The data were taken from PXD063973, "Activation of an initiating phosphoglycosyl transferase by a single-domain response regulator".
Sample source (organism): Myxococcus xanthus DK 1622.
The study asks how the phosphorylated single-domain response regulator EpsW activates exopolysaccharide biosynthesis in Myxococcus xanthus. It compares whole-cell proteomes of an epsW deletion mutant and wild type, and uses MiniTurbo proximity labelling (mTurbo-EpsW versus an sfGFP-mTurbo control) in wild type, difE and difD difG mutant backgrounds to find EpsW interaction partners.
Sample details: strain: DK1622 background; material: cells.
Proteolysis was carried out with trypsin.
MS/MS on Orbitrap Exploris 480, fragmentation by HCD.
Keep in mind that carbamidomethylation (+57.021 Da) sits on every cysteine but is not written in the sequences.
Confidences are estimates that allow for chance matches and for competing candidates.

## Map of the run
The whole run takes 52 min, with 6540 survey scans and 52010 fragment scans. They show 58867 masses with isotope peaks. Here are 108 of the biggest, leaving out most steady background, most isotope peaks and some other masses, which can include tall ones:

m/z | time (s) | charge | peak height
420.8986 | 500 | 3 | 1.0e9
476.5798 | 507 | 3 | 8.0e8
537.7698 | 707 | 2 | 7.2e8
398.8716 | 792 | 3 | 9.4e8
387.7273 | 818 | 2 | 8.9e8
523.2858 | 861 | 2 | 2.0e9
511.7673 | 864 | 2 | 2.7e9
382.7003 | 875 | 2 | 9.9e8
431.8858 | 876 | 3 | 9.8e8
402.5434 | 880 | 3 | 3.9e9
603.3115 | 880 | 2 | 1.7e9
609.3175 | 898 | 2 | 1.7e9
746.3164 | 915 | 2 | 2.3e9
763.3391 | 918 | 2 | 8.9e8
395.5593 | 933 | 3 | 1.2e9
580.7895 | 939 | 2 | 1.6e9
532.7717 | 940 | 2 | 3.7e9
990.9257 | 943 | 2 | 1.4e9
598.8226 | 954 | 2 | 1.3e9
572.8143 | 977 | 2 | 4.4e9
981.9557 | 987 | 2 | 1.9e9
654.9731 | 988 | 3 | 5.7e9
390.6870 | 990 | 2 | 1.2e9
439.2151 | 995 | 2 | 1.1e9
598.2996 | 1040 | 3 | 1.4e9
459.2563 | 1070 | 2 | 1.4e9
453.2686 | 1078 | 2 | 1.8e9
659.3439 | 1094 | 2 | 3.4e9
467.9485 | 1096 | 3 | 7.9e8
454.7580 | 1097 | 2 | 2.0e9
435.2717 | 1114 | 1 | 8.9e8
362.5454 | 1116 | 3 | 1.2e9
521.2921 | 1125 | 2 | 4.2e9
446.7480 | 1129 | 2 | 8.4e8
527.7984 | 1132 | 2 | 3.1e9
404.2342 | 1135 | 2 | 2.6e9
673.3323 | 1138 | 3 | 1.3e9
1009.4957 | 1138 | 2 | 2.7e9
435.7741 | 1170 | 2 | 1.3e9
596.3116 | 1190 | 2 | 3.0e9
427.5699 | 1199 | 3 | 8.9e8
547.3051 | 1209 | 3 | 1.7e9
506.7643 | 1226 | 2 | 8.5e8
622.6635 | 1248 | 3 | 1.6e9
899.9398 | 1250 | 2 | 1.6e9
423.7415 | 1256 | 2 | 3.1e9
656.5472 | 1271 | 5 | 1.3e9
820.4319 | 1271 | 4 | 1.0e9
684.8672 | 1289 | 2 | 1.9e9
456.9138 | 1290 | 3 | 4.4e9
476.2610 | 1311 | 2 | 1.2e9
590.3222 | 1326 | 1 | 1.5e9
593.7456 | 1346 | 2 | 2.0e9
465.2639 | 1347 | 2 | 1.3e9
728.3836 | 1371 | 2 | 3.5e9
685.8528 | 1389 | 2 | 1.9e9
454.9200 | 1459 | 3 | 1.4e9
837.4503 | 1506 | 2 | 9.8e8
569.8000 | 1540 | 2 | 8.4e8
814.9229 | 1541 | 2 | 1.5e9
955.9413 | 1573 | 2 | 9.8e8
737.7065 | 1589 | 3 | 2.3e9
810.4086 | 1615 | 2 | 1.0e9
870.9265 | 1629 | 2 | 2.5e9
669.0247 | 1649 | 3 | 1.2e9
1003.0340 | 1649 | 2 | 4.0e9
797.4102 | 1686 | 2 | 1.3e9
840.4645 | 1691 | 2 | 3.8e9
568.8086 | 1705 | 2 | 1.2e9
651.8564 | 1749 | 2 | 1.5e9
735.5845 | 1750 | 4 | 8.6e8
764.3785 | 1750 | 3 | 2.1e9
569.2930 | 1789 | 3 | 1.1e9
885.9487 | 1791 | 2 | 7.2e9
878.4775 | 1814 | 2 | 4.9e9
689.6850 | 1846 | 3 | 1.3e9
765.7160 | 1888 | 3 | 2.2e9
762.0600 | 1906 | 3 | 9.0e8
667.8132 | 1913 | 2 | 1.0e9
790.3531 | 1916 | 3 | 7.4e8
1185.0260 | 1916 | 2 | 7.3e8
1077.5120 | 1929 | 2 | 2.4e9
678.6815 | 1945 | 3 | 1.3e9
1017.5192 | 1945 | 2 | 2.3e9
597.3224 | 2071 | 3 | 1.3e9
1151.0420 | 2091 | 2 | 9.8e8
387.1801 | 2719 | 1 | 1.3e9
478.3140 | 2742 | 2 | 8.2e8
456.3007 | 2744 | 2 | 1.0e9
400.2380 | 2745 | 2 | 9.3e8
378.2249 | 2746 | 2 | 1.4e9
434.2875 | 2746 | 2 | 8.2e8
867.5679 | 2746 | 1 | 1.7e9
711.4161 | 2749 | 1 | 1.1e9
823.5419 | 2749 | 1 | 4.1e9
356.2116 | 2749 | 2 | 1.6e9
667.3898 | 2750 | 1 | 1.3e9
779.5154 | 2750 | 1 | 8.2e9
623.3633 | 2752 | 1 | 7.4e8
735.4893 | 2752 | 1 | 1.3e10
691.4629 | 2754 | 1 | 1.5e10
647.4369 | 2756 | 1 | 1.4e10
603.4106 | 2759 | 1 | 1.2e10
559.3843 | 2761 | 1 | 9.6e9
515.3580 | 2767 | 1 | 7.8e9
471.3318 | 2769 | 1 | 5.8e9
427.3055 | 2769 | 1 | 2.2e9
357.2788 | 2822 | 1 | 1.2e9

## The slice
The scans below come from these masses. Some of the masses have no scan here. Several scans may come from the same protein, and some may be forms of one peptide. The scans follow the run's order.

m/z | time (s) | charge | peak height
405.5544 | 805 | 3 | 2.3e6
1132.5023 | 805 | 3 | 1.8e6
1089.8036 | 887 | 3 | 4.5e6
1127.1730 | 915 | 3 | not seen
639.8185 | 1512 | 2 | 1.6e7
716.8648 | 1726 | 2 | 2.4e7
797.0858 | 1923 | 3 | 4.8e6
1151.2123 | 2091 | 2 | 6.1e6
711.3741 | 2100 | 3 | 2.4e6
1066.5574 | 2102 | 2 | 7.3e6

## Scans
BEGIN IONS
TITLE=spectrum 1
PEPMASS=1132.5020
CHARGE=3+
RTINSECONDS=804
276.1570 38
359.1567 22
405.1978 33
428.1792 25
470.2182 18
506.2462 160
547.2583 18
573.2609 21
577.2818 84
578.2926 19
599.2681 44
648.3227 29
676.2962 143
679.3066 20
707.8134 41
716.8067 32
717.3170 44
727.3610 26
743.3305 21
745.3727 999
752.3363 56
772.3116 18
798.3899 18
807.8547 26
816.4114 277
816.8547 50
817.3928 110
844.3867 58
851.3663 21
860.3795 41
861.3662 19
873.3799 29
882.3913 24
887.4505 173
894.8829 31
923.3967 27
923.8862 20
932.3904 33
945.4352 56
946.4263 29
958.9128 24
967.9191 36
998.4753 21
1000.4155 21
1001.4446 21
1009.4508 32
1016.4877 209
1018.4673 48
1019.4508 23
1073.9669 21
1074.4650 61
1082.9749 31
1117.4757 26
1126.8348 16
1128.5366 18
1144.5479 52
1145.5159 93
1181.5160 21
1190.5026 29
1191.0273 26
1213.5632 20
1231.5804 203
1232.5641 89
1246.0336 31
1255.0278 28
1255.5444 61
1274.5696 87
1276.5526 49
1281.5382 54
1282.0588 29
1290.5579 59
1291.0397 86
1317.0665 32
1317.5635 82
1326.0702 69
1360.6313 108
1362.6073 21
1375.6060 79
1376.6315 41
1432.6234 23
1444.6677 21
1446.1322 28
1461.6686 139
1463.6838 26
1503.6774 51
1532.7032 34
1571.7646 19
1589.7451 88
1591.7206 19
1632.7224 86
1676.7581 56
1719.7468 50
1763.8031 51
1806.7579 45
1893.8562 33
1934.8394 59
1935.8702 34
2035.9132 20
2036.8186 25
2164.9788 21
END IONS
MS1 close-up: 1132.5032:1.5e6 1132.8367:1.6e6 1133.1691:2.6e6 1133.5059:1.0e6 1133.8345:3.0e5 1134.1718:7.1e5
Putative peptide: no reliable match

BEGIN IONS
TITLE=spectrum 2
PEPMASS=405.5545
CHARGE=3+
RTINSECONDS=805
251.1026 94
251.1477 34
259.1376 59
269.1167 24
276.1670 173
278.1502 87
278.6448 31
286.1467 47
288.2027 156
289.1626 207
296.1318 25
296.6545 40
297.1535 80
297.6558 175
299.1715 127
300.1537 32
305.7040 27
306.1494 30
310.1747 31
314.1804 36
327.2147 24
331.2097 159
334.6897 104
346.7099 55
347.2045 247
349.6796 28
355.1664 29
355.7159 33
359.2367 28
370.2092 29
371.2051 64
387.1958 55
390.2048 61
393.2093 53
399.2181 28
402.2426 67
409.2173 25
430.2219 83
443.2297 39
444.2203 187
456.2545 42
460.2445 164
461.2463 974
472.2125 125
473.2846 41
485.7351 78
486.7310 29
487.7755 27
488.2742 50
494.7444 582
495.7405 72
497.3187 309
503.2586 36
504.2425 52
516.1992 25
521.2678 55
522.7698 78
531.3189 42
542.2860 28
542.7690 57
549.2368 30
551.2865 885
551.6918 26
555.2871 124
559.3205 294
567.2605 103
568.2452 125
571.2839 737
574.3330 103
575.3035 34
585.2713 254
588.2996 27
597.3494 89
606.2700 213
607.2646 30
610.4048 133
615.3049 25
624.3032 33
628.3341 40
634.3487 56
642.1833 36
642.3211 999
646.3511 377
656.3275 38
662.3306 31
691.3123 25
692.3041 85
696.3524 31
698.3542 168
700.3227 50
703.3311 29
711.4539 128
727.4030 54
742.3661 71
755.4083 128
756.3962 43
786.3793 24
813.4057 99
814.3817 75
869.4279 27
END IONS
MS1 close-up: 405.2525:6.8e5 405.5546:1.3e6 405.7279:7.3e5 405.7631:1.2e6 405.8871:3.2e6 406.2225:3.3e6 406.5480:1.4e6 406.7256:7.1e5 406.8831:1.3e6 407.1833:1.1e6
Putative peptide: LIERDDALGGR
Certainty: 99%
Identified fragments: 286.1467 [y(6)-17(2+)], 289.1626 [y(3)], 299.1715 [internal-ALGG], 300.1537 [internal-DAL], 314.1804 [b(5)(2+)], 402.2426 [y(4)], 430.2219 [y(8)(2+)], 456.2545 [y(5)-17], 473.2846 [y(5)], 485.7351 [y(9)-18(2+)], 494.7444 [y(9)(2+)], 542.2860 [y(10)-18(2+)], 542.7690 [y(10)-17(2+)], 551.2865 [y(10)(2+)], 571.2839 [y(6)-17], 588.2996 [y(6)], 703.3311 [y(7)], 742.3661 [b(6)], 813.4057 [b(7)]

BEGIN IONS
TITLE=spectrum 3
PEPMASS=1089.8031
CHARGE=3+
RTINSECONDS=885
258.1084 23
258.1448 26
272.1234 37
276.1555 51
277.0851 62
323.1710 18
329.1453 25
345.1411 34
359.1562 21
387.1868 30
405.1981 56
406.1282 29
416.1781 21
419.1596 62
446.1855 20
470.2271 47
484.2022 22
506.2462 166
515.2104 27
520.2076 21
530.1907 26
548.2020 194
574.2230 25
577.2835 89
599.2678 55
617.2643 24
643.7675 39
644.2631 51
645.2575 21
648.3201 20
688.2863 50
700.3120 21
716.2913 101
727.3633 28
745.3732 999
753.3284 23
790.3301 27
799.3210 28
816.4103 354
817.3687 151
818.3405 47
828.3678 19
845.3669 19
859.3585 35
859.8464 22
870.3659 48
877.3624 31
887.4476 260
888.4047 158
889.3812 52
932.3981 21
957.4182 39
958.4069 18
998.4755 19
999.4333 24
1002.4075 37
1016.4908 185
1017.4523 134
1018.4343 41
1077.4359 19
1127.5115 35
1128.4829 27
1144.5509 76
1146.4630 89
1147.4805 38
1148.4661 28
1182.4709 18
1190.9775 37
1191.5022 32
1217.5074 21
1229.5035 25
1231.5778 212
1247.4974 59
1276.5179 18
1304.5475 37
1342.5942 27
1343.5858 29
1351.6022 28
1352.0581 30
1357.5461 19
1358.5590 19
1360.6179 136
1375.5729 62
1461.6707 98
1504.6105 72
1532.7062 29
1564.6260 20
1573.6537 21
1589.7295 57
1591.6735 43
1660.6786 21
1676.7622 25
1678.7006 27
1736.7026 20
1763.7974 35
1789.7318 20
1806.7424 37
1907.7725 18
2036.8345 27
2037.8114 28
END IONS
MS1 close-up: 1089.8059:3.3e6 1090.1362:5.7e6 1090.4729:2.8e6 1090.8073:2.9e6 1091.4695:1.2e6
Putative peptide: SAEMEPATAEETGAESSGATESQEAAPAATEEK
Certainty: 50%
Runners-up: AAEM(+15.99)EPATAEETGAESSGATESQEAAPAATEEK, probability 40%
The evidence is split between these peptides.
Identified fragments, assuming the first: 258.1084 [internal-QE], 258.1448 [y(2)-18], 272.1234 [internal-EAA], 276.1555 [y(2)], 329.1453 [internal-QEA], 345.1411 [internal-ESQ], 359.1562 [internal-ETGA], 387.1868 [y(3)-18], 405.1981 [y(3)], 416.1781 [internal-SQEA], 419.1596 [b(4)], 446.1855 [internal-TESQ], 470.2271 [internal-PATAE], 506.2462 [y(4)], 520.2076 [a(5)], 530.1907 [b(5)-18], 548.2020 [b(5)], 577.2835 [y(5)], 599.2678 [internal-PATAEE], 617.2643 [a(6)], 645.2575 [b(6)], 648.3201 [y(6)], 716.2913 [b(7)], 727.3633 [y(7)-18], 745.3732 [y(7)], 816.4103 [y(8)], 870.3659 [b(9)-18], 887.4476 [y(9)], 998.4755 [y(10)-18], 1016.4908 [y(10)], 1144.5509 [y(11)], 1146.4630 [b(11)], 1229.5035 [b(12)-18], 1231.5778 [y(12)], 1343.5858 [y(13)-17], 1351.6022 [y(28)-18(2+)], 1360.6179 [y(13)], 1375.5729 [b(14)], 1461.6707 [y(14)], 1504.6105 [b(15)], 1532.7062 [y(15)], 1589.7295 [y(16)], 1660.6786 [b(17)-18], 1676.7622 [y(17)], 1763.7974 [y(18)], 1806.7424 [b(19)], 1907.7725 [b(20)], 2036.8345 [b(21)]

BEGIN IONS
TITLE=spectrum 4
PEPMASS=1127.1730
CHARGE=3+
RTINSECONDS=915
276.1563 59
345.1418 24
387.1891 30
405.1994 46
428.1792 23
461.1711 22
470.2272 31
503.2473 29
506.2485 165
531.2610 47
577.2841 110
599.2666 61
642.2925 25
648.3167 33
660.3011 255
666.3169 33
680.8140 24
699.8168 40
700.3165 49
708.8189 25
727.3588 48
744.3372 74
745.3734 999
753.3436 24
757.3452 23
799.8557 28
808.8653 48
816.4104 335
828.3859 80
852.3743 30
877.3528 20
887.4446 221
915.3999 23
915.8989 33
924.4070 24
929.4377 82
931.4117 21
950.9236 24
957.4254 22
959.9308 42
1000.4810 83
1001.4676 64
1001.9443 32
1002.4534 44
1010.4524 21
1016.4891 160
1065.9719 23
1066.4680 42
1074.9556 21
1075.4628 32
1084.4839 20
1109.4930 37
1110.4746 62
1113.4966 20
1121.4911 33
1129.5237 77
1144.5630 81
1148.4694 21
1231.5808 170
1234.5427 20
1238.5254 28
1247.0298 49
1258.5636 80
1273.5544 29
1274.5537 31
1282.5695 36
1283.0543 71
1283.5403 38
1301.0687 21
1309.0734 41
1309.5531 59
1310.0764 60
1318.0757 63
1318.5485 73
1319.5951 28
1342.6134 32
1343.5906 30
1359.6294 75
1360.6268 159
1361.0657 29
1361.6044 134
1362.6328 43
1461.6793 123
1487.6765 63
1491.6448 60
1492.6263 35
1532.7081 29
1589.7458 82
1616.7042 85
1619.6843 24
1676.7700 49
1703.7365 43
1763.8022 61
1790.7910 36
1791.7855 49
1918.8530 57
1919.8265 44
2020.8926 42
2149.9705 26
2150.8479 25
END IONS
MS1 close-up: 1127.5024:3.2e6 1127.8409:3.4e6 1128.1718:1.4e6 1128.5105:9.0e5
Putative peptide: KAAEMEPATAEETGAESSGATESQEAAPAATEEK
Certainty: 99%
Identified fragments: 276.1563 [y(2)], 345.1418 [internal-ESQ], 387.1891 [y(3)-18], 405.1994 [y(3)], 461.1711 [internal-AEME], 470.2272 [internal-PATAE], 506.2485 [y(4)], 531.2610 [b(5)], 577.2841 [y(5)], 599.2666 [internal-PATAEE], 642.2925 [b(6)-18], 648.3167 [y(6)], 660.3011 [b(6)], 680.8140 [y(13)(2+)], 699.8168 [b(14)-18(2+)], 700.3165 [b(14)-17(2+)], 708.8189 [b(14)(2+)], 727.3588 [y(7)-18], 744.3372 [b(15)(2+)], 745.3734 [y(7)], 757.3452 [b(7)], 799.8557 [b(16)-18(2+)], 808.8653 [b(16)(2+)], 816.4104 [y(8)], 828.3859 [b(8)], 852.3743 [b(17)(2+)], 887.4446 [y(9)], 915.3999 [b(19)-18(2+)], 915.8989 [b(19)-17(2+)], 924.4070 [b(19)(2+)], 929.4377 [b(9)], 950.9236 [b(20)-18(2+)], 959.9308 [b(20)(2+)], 1000.4810 [b(10)], 1001.9443 [b(21)-17(2+)], 1002.4534 [y(21)-17(2+)], 1010.4524 [b(21)(2+)], 1016.4891 [y(10)], 1065.9719 [b(22)-18(2+)], 1066.4680 [b(22)-17(2+)], 1074.9556 [b(22)(2+)], 1075.4628 [b(22)(2+) iso1], 1109.4930 [b(23)-18(2+)], 1121.4911 [p-17(3+)], 1129.5237 [b(11)], 1144.5630 [y(11)], 1231.5808 [y(12)], 1238.5254 [b(25)-17(2+)], 1247.0298 [b(25)(2+)], 1258.5636 [b(12)], 1273.5544 [b(26)-18(2+)], 1282.5695 [b(26)(2+)], 1309.0734 [b(27)-18(2+)], 1309.5531 [b(27)-17(2+)], 1318.0757 [b(27)(2+)], 1342.6134 [y(13)-18], 1343.5906 [y(13)-17], 1359.6294 [b(13)], 1360.6268 [y(13)], 1461.6793 [y(14)], 1487.6765 [b(15)], 1532.7081 [y(15)], 1589.7458 [y(16)], 1616.7042 [b(16)], 1676.7700 [y(17)], 1703.7365 [b(17)], 1763.8022 [y(18)], 1790.7910 [b(18)], 1791.7855 [b(18) iso1], 1918.8530 [b(20)], 2020.8926 [y(21)]

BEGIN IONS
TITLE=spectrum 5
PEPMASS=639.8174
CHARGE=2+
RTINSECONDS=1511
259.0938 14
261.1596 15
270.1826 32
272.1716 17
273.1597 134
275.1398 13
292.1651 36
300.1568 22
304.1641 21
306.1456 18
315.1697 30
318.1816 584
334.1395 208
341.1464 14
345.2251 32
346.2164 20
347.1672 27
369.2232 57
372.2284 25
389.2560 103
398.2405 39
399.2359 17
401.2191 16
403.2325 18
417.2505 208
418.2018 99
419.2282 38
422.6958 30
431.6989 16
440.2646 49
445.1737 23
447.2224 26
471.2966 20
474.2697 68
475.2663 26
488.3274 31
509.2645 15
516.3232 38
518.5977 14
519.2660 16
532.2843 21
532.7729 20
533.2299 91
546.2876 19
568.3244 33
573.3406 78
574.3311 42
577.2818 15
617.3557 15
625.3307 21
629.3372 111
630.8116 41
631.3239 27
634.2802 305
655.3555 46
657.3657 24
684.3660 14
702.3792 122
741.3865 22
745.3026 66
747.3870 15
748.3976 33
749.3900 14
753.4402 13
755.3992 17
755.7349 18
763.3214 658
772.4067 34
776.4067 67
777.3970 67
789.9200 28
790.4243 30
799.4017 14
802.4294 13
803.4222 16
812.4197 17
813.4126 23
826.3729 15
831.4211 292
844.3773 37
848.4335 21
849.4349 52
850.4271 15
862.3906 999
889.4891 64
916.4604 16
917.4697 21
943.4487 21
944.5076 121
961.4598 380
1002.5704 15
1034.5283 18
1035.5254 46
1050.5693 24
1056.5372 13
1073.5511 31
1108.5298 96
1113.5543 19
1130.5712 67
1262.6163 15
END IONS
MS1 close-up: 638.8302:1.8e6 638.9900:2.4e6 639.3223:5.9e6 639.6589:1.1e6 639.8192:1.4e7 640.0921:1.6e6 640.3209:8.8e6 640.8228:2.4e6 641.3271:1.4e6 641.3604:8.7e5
Putative peptide: GLFVVETDADGR
Certainty: 99%
Identified fragments: 261.1596 [internal-LF], 318.1816 [b(3)], 347.1672 [y(3)], 389.2560 [a(4)], 399.2359 [b(4)-18], 417.2505 [b(4)], 418.2018 [y(4)], 422.6958 [y(8)-18(2+)], 431.6989 [y(8)(2+)], 488.3274 [a(5)], 516.3232 [b(5)], 533.2299 [y(5)], 630.8116 [p-18(2+)], 634.2802 [y(6)], 763.3214 [y(7)], 844.3773 [y(8)-18], 862.3906 [y(8)], 943.4487 [y(9)-18], 961.4598 [y(9)], 1108.5298 [y(10)]

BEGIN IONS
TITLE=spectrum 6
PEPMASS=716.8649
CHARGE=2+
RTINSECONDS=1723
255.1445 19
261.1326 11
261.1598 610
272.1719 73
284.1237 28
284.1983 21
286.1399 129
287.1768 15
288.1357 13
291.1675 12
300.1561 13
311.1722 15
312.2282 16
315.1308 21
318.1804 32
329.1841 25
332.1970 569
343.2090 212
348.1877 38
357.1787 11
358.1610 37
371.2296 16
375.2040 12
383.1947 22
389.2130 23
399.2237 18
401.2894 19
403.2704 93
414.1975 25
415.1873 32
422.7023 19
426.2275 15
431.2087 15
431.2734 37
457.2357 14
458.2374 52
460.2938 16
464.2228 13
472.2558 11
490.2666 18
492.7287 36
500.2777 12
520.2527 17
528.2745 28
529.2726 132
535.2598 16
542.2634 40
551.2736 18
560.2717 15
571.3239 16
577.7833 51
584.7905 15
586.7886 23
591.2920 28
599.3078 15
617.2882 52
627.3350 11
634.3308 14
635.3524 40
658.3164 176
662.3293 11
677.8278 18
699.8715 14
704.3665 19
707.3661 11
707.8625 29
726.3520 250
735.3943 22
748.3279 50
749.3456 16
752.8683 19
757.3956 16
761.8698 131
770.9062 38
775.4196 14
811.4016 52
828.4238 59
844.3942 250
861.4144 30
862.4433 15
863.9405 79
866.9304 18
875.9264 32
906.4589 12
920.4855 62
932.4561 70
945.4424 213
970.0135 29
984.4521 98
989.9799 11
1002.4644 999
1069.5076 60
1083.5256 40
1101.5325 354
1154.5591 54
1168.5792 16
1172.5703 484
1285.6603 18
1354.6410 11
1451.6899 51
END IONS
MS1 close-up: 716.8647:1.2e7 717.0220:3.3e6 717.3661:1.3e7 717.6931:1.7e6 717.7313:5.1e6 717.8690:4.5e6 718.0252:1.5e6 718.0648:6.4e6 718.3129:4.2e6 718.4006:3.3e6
Putative peptide: FLAVGTWEADAPR
Certainty: 99%
Identified fragments: 255.1445 [y(2)-17], 261.1598 [b(2)], 272.1719 [y(2)], 284.1237 [internal-DAP], 284.1983 [internal-LAV], 288.1357 [internal-TW], 329.1841 [internal-AVGT], 332.1970 [b(3)], 343.2090 [y(3)], 422.7023 [y(7)(2+)], 458.2374 [y(4)], 464.2228 [y(8)-18(2+)], 492.7287 [y(9)-18(2+)], 529.2726 [y(5)], 542.2634 [y(10)-18(2+)], 551.2736 [y(10)(2+)], 571.3239 [b(6)-18], 577.7833 [y(11)-18(2+)], 586.7886 [y(11)(2+)], 634.3308 [y(12)-18(2+)], 658.3164 [y(6)], 707.8625 [p-18(2+)], 775.4196 [b(7)], 844.3942 [y(7)], 945.4424 [y(8)], 984.4521 [y(9)-18], 1002.4644 [y(9)], 1083.5256 [y(10)-18], 1101.5325 [y(10)], 1154.5591 [y(11)-18], 1172.5703 [y(11)], 1285.6603 [y(12)]

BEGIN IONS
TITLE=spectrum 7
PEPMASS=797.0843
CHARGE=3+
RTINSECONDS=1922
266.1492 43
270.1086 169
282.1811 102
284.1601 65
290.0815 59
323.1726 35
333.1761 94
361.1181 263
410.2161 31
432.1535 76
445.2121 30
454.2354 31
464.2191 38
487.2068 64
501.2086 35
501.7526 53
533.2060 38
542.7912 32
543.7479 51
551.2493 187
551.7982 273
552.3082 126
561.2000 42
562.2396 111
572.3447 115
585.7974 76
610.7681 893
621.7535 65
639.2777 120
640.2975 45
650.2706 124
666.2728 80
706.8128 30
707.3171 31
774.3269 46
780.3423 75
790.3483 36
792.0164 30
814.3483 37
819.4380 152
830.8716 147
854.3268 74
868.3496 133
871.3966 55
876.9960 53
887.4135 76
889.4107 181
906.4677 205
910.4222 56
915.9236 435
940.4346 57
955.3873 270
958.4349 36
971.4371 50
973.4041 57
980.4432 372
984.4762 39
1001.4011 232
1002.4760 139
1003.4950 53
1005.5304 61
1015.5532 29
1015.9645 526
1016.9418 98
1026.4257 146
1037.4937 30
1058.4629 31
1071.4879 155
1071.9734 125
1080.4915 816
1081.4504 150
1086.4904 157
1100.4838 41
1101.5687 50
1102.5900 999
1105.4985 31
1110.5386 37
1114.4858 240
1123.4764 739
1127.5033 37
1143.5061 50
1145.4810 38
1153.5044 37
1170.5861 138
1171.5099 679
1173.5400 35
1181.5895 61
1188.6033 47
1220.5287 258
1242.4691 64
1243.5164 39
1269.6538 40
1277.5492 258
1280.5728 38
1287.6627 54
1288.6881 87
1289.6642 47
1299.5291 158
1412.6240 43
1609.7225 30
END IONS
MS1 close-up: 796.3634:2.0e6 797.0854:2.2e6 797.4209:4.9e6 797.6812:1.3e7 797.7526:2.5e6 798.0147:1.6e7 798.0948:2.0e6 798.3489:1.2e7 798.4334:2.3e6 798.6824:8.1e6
Putative peptide: EKVSCDAVLVSVPVSPSFELAR
Certainty: 90%
Identified fragments: 266.1492 [internal-SVP-18], 284.1601 [internal-SVP], 410.2161 [y(7)(2+)], 445.2121 [b(8)(2+)], 501.7526 [b(9)(2+)], 542.7912 [y(10)-18(2+)], 551.7982 [y(10)(2+)], 585.7974 [b(11)-18(2+)], 790.3483 [b(7)], 819.4380 [y(7)], 871.3966 [b(8)-18], 889.4107 [b(8)], 906.4677 [y(8)], 984.4762 [b(9)-18], 1002.4760 [b(9)], 1005.5304 [y(9)], 1101.5687 [b(10)], 1102.5900 [y(10)], 1170.5861 [b(11)-18], 1188.6033 [b(11)], 1269.6538 [b(12)-18], 1287.6627 [b(12)], 1288.6881 [y(12)]
Likely co-fragmented peptide: ACEAEGLTFIGPPASAMDSM(+15.99)GEK, 3+, precursor 795.68. Ions: 333.1761 [y(3)], 361.1181 [b(3)], 432.1535 [b(4)], 561.2000 [b(5)]

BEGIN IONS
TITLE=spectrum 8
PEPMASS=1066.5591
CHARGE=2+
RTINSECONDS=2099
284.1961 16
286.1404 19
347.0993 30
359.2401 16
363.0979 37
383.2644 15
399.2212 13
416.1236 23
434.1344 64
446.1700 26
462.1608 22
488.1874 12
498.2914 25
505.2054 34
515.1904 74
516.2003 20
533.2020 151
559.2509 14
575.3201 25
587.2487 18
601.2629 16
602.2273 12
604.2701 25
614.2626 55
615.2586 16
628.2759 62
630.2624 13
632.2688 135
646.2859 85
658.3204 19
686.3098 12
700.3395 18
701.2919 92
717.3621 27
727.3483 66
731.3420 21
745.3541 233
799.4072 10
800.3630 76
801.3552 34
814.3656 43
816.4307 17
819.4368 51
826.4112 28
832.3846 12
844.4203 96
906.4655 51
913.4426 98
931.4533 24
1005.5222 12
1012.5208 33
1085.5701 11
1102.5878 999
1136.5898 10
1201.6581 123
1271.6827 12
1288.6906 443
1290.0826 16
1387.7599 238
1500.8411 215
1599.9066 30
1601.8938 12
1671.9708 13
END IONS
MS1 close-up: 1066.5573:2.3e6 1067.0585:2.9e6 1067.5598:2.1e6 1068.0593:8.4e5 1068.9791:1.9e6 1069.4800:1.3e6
Compared with scan 7, the neutral mass is about 257.13 Da lighter. The peaks in common include scan 7's y(7), y(8), y(10) and y(12). Moved by the same mass: scan 7's b(8) to 632.2688 (b(6) here), b(9) to 745.3541 (b(7) here).
Putative peptide: VSCDAVLVSVPVSPSFELAR
Certainty: 99%
Identified fragments: 284.1961 [internal-AVL], 286.1404 [internal-DAV], 347.0993 [internal-CDA], 359.2401 [y(3)], 363.0979 [internal-SCD], 383.2644 [internal-AVLV], 399.2212 [internal-DAVL], 434.1344 [internal-SCDA], 446.1700 [internal-CDAV], 462.1608 [b(4)], 505.2054 [a(5)], 515.1904 [b(5)-18], 533.2020 [b(5)], 614.2626 [b(6)-18], 632.2688 [b(6)], 717.3621 [a(7)], 727.3483 [b(7)-18], 745.3541 [b(7)], 816.4307 [a(8)], 819.4368 [y(7)], 826.4112 [b(8)-18], 844.4203 [b(8)], 906.4655 [y(8)], 913.4426 [b(9)-18], 931.4533 [b(9)], 1012.5208 [b(10)-18], 1085.5701 [y(10)-17], 1102.5878 [y(10)], 1201.6581 [y(11)], 1288.6906 [y(12)], 1387.7599 [y(13)], 1500.8411 [y(14)], 1599.9066 [y(15)]

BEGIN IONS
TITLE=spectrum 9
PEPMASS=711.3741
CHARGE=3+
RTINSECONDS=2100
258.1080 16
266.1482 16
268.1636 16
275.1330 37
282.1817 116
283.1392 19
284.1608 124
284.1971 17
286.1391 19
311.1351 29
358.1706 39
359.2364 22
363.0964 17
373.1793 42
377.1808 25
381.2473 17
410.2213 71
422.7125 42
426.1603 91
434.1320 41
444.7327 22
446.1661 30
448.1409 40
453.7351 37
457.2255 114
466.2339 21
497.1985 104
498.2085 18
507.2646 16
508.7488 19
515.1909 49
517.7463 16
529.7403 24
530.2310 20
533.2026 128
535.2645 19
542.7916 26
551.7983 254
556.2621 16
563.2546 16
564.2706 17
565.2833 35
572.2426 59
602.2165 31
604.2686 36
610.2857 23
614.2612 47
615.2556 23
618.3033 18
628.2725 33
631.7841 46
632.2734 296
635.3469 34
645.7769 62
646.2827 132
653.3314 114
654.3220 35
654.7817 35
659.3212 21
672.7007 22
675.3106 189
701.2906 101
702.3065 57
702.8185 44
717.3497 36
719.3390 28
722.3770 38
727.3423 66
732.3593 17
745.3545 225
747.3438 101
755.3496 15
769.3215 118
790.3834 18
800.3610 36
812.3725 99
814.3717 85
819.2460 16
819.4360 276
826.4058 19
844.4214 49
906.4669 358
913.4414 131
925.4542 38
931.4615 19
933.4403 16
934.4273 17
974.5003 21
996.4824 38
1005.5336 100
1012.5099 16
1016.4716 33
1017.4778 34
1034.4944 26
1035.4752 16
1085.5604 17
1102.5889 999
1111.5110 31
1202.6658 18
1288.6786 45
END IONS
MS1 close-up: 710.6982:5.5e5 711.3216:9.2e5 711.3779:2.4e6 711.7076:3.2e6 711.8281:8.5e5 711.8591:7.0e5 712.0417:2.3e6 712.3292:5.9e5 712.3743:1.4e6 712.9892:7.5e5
Same neutral mass as scan 8, in a different charge state and at about the same time. The peaks in common include that scan's b(7), b(8), b(9), y(3), y(7), y(8), y(10) and y(12).
Putative peptide: VSCDAVLVSVPVSPSFELAR
Certainty: 99%
Identified fragments: 266.1482 [internal-SVP-18], 284.1608 [internal-SVP], 284.1971 [internal-AVL], 286.1391 [internal-DAV], 359.2364 [y(3)], 363.0964 [internal-SCD], 410.2213 [y(7)(2+)], 434.1320 [internal-SCDA], 444.7327 [y(8)-18(2+)], 453.7351 [y(8)(2+)], 515.1909 [b(5)-18], 533.2026 [b(5)], 542.7916 [y(10)-18(2+)], 551.7983 [y(10)(2+)], 614.2612 [b(6)-18], 632.2734 [b(6)], 635.3469 [y(5)], 722.3770 [y(6)], 727.3423 [b(7)-18], 745.3545 [b(7)], 819.4360 [y(7)], 826.4058 [b(8)-18], 844.4214 [b(8)], 906.4669 [y(8)], 913.4414 [b(9)-18], 931.4615 [b(9)], 1005.5336 [y(9)], 1012.5099 [b(10)-18], 1085.5604 [y(10)-17], 1102.5889 [y(10)], 1288.6786 [y(12)]

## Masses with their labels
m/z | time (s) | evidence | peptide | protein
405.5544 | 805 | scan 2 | LIERDDALGGR | Pyridine nucleotide-disulphide oxidoreductase (Q1D5D1)
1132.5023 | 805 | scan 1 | not assigned | -
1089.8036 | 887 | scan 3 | SAEMEPATAEETGAESSGATESQEAAPAATEEK (only a guess) | -
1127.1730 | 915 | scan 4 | KAAEMEPATAEETGAESSGATESQEAAPAATEEK | Lipoprotein (Q1D2L1)
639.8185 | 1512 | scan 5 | GLFVVETDADGR | Pyridine nucleotide-disulphide oxidoreductase (Q1D5D1)
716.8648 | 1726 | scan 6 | FLAVGTWEADAPR | Pyridine nucleotide-disulphide oxidoreductase (Q1D5D1)
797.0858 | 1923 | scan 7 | EKVSCDAVLVSVPVSPSFELAR | Pyridine nucleotide-disulphide oxidoreductase (Q1D5D1)
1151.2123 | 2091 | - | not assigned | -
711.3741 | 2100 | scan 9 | VSCDAVLVSVPVSPSFELAR | Pyridine nucleotide-disulphide oxidoreductase (Q1D5D1)
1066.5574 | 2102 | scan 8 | VSCDAVLVSVPVSPSFELAR | Pyridine nucleotide-disulphide oxidoreductase (Q1D5D1)

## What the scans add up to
- Scans 2, 5, 6, 7, 8 and 9: 5 peptides of Pyridine nucleotide-disulphide oxidoreductase (MXAN_3962, Q1D5D1). These scans cover residues 203-213, 254-266, 384-405 and 418-429 of its 466 residues.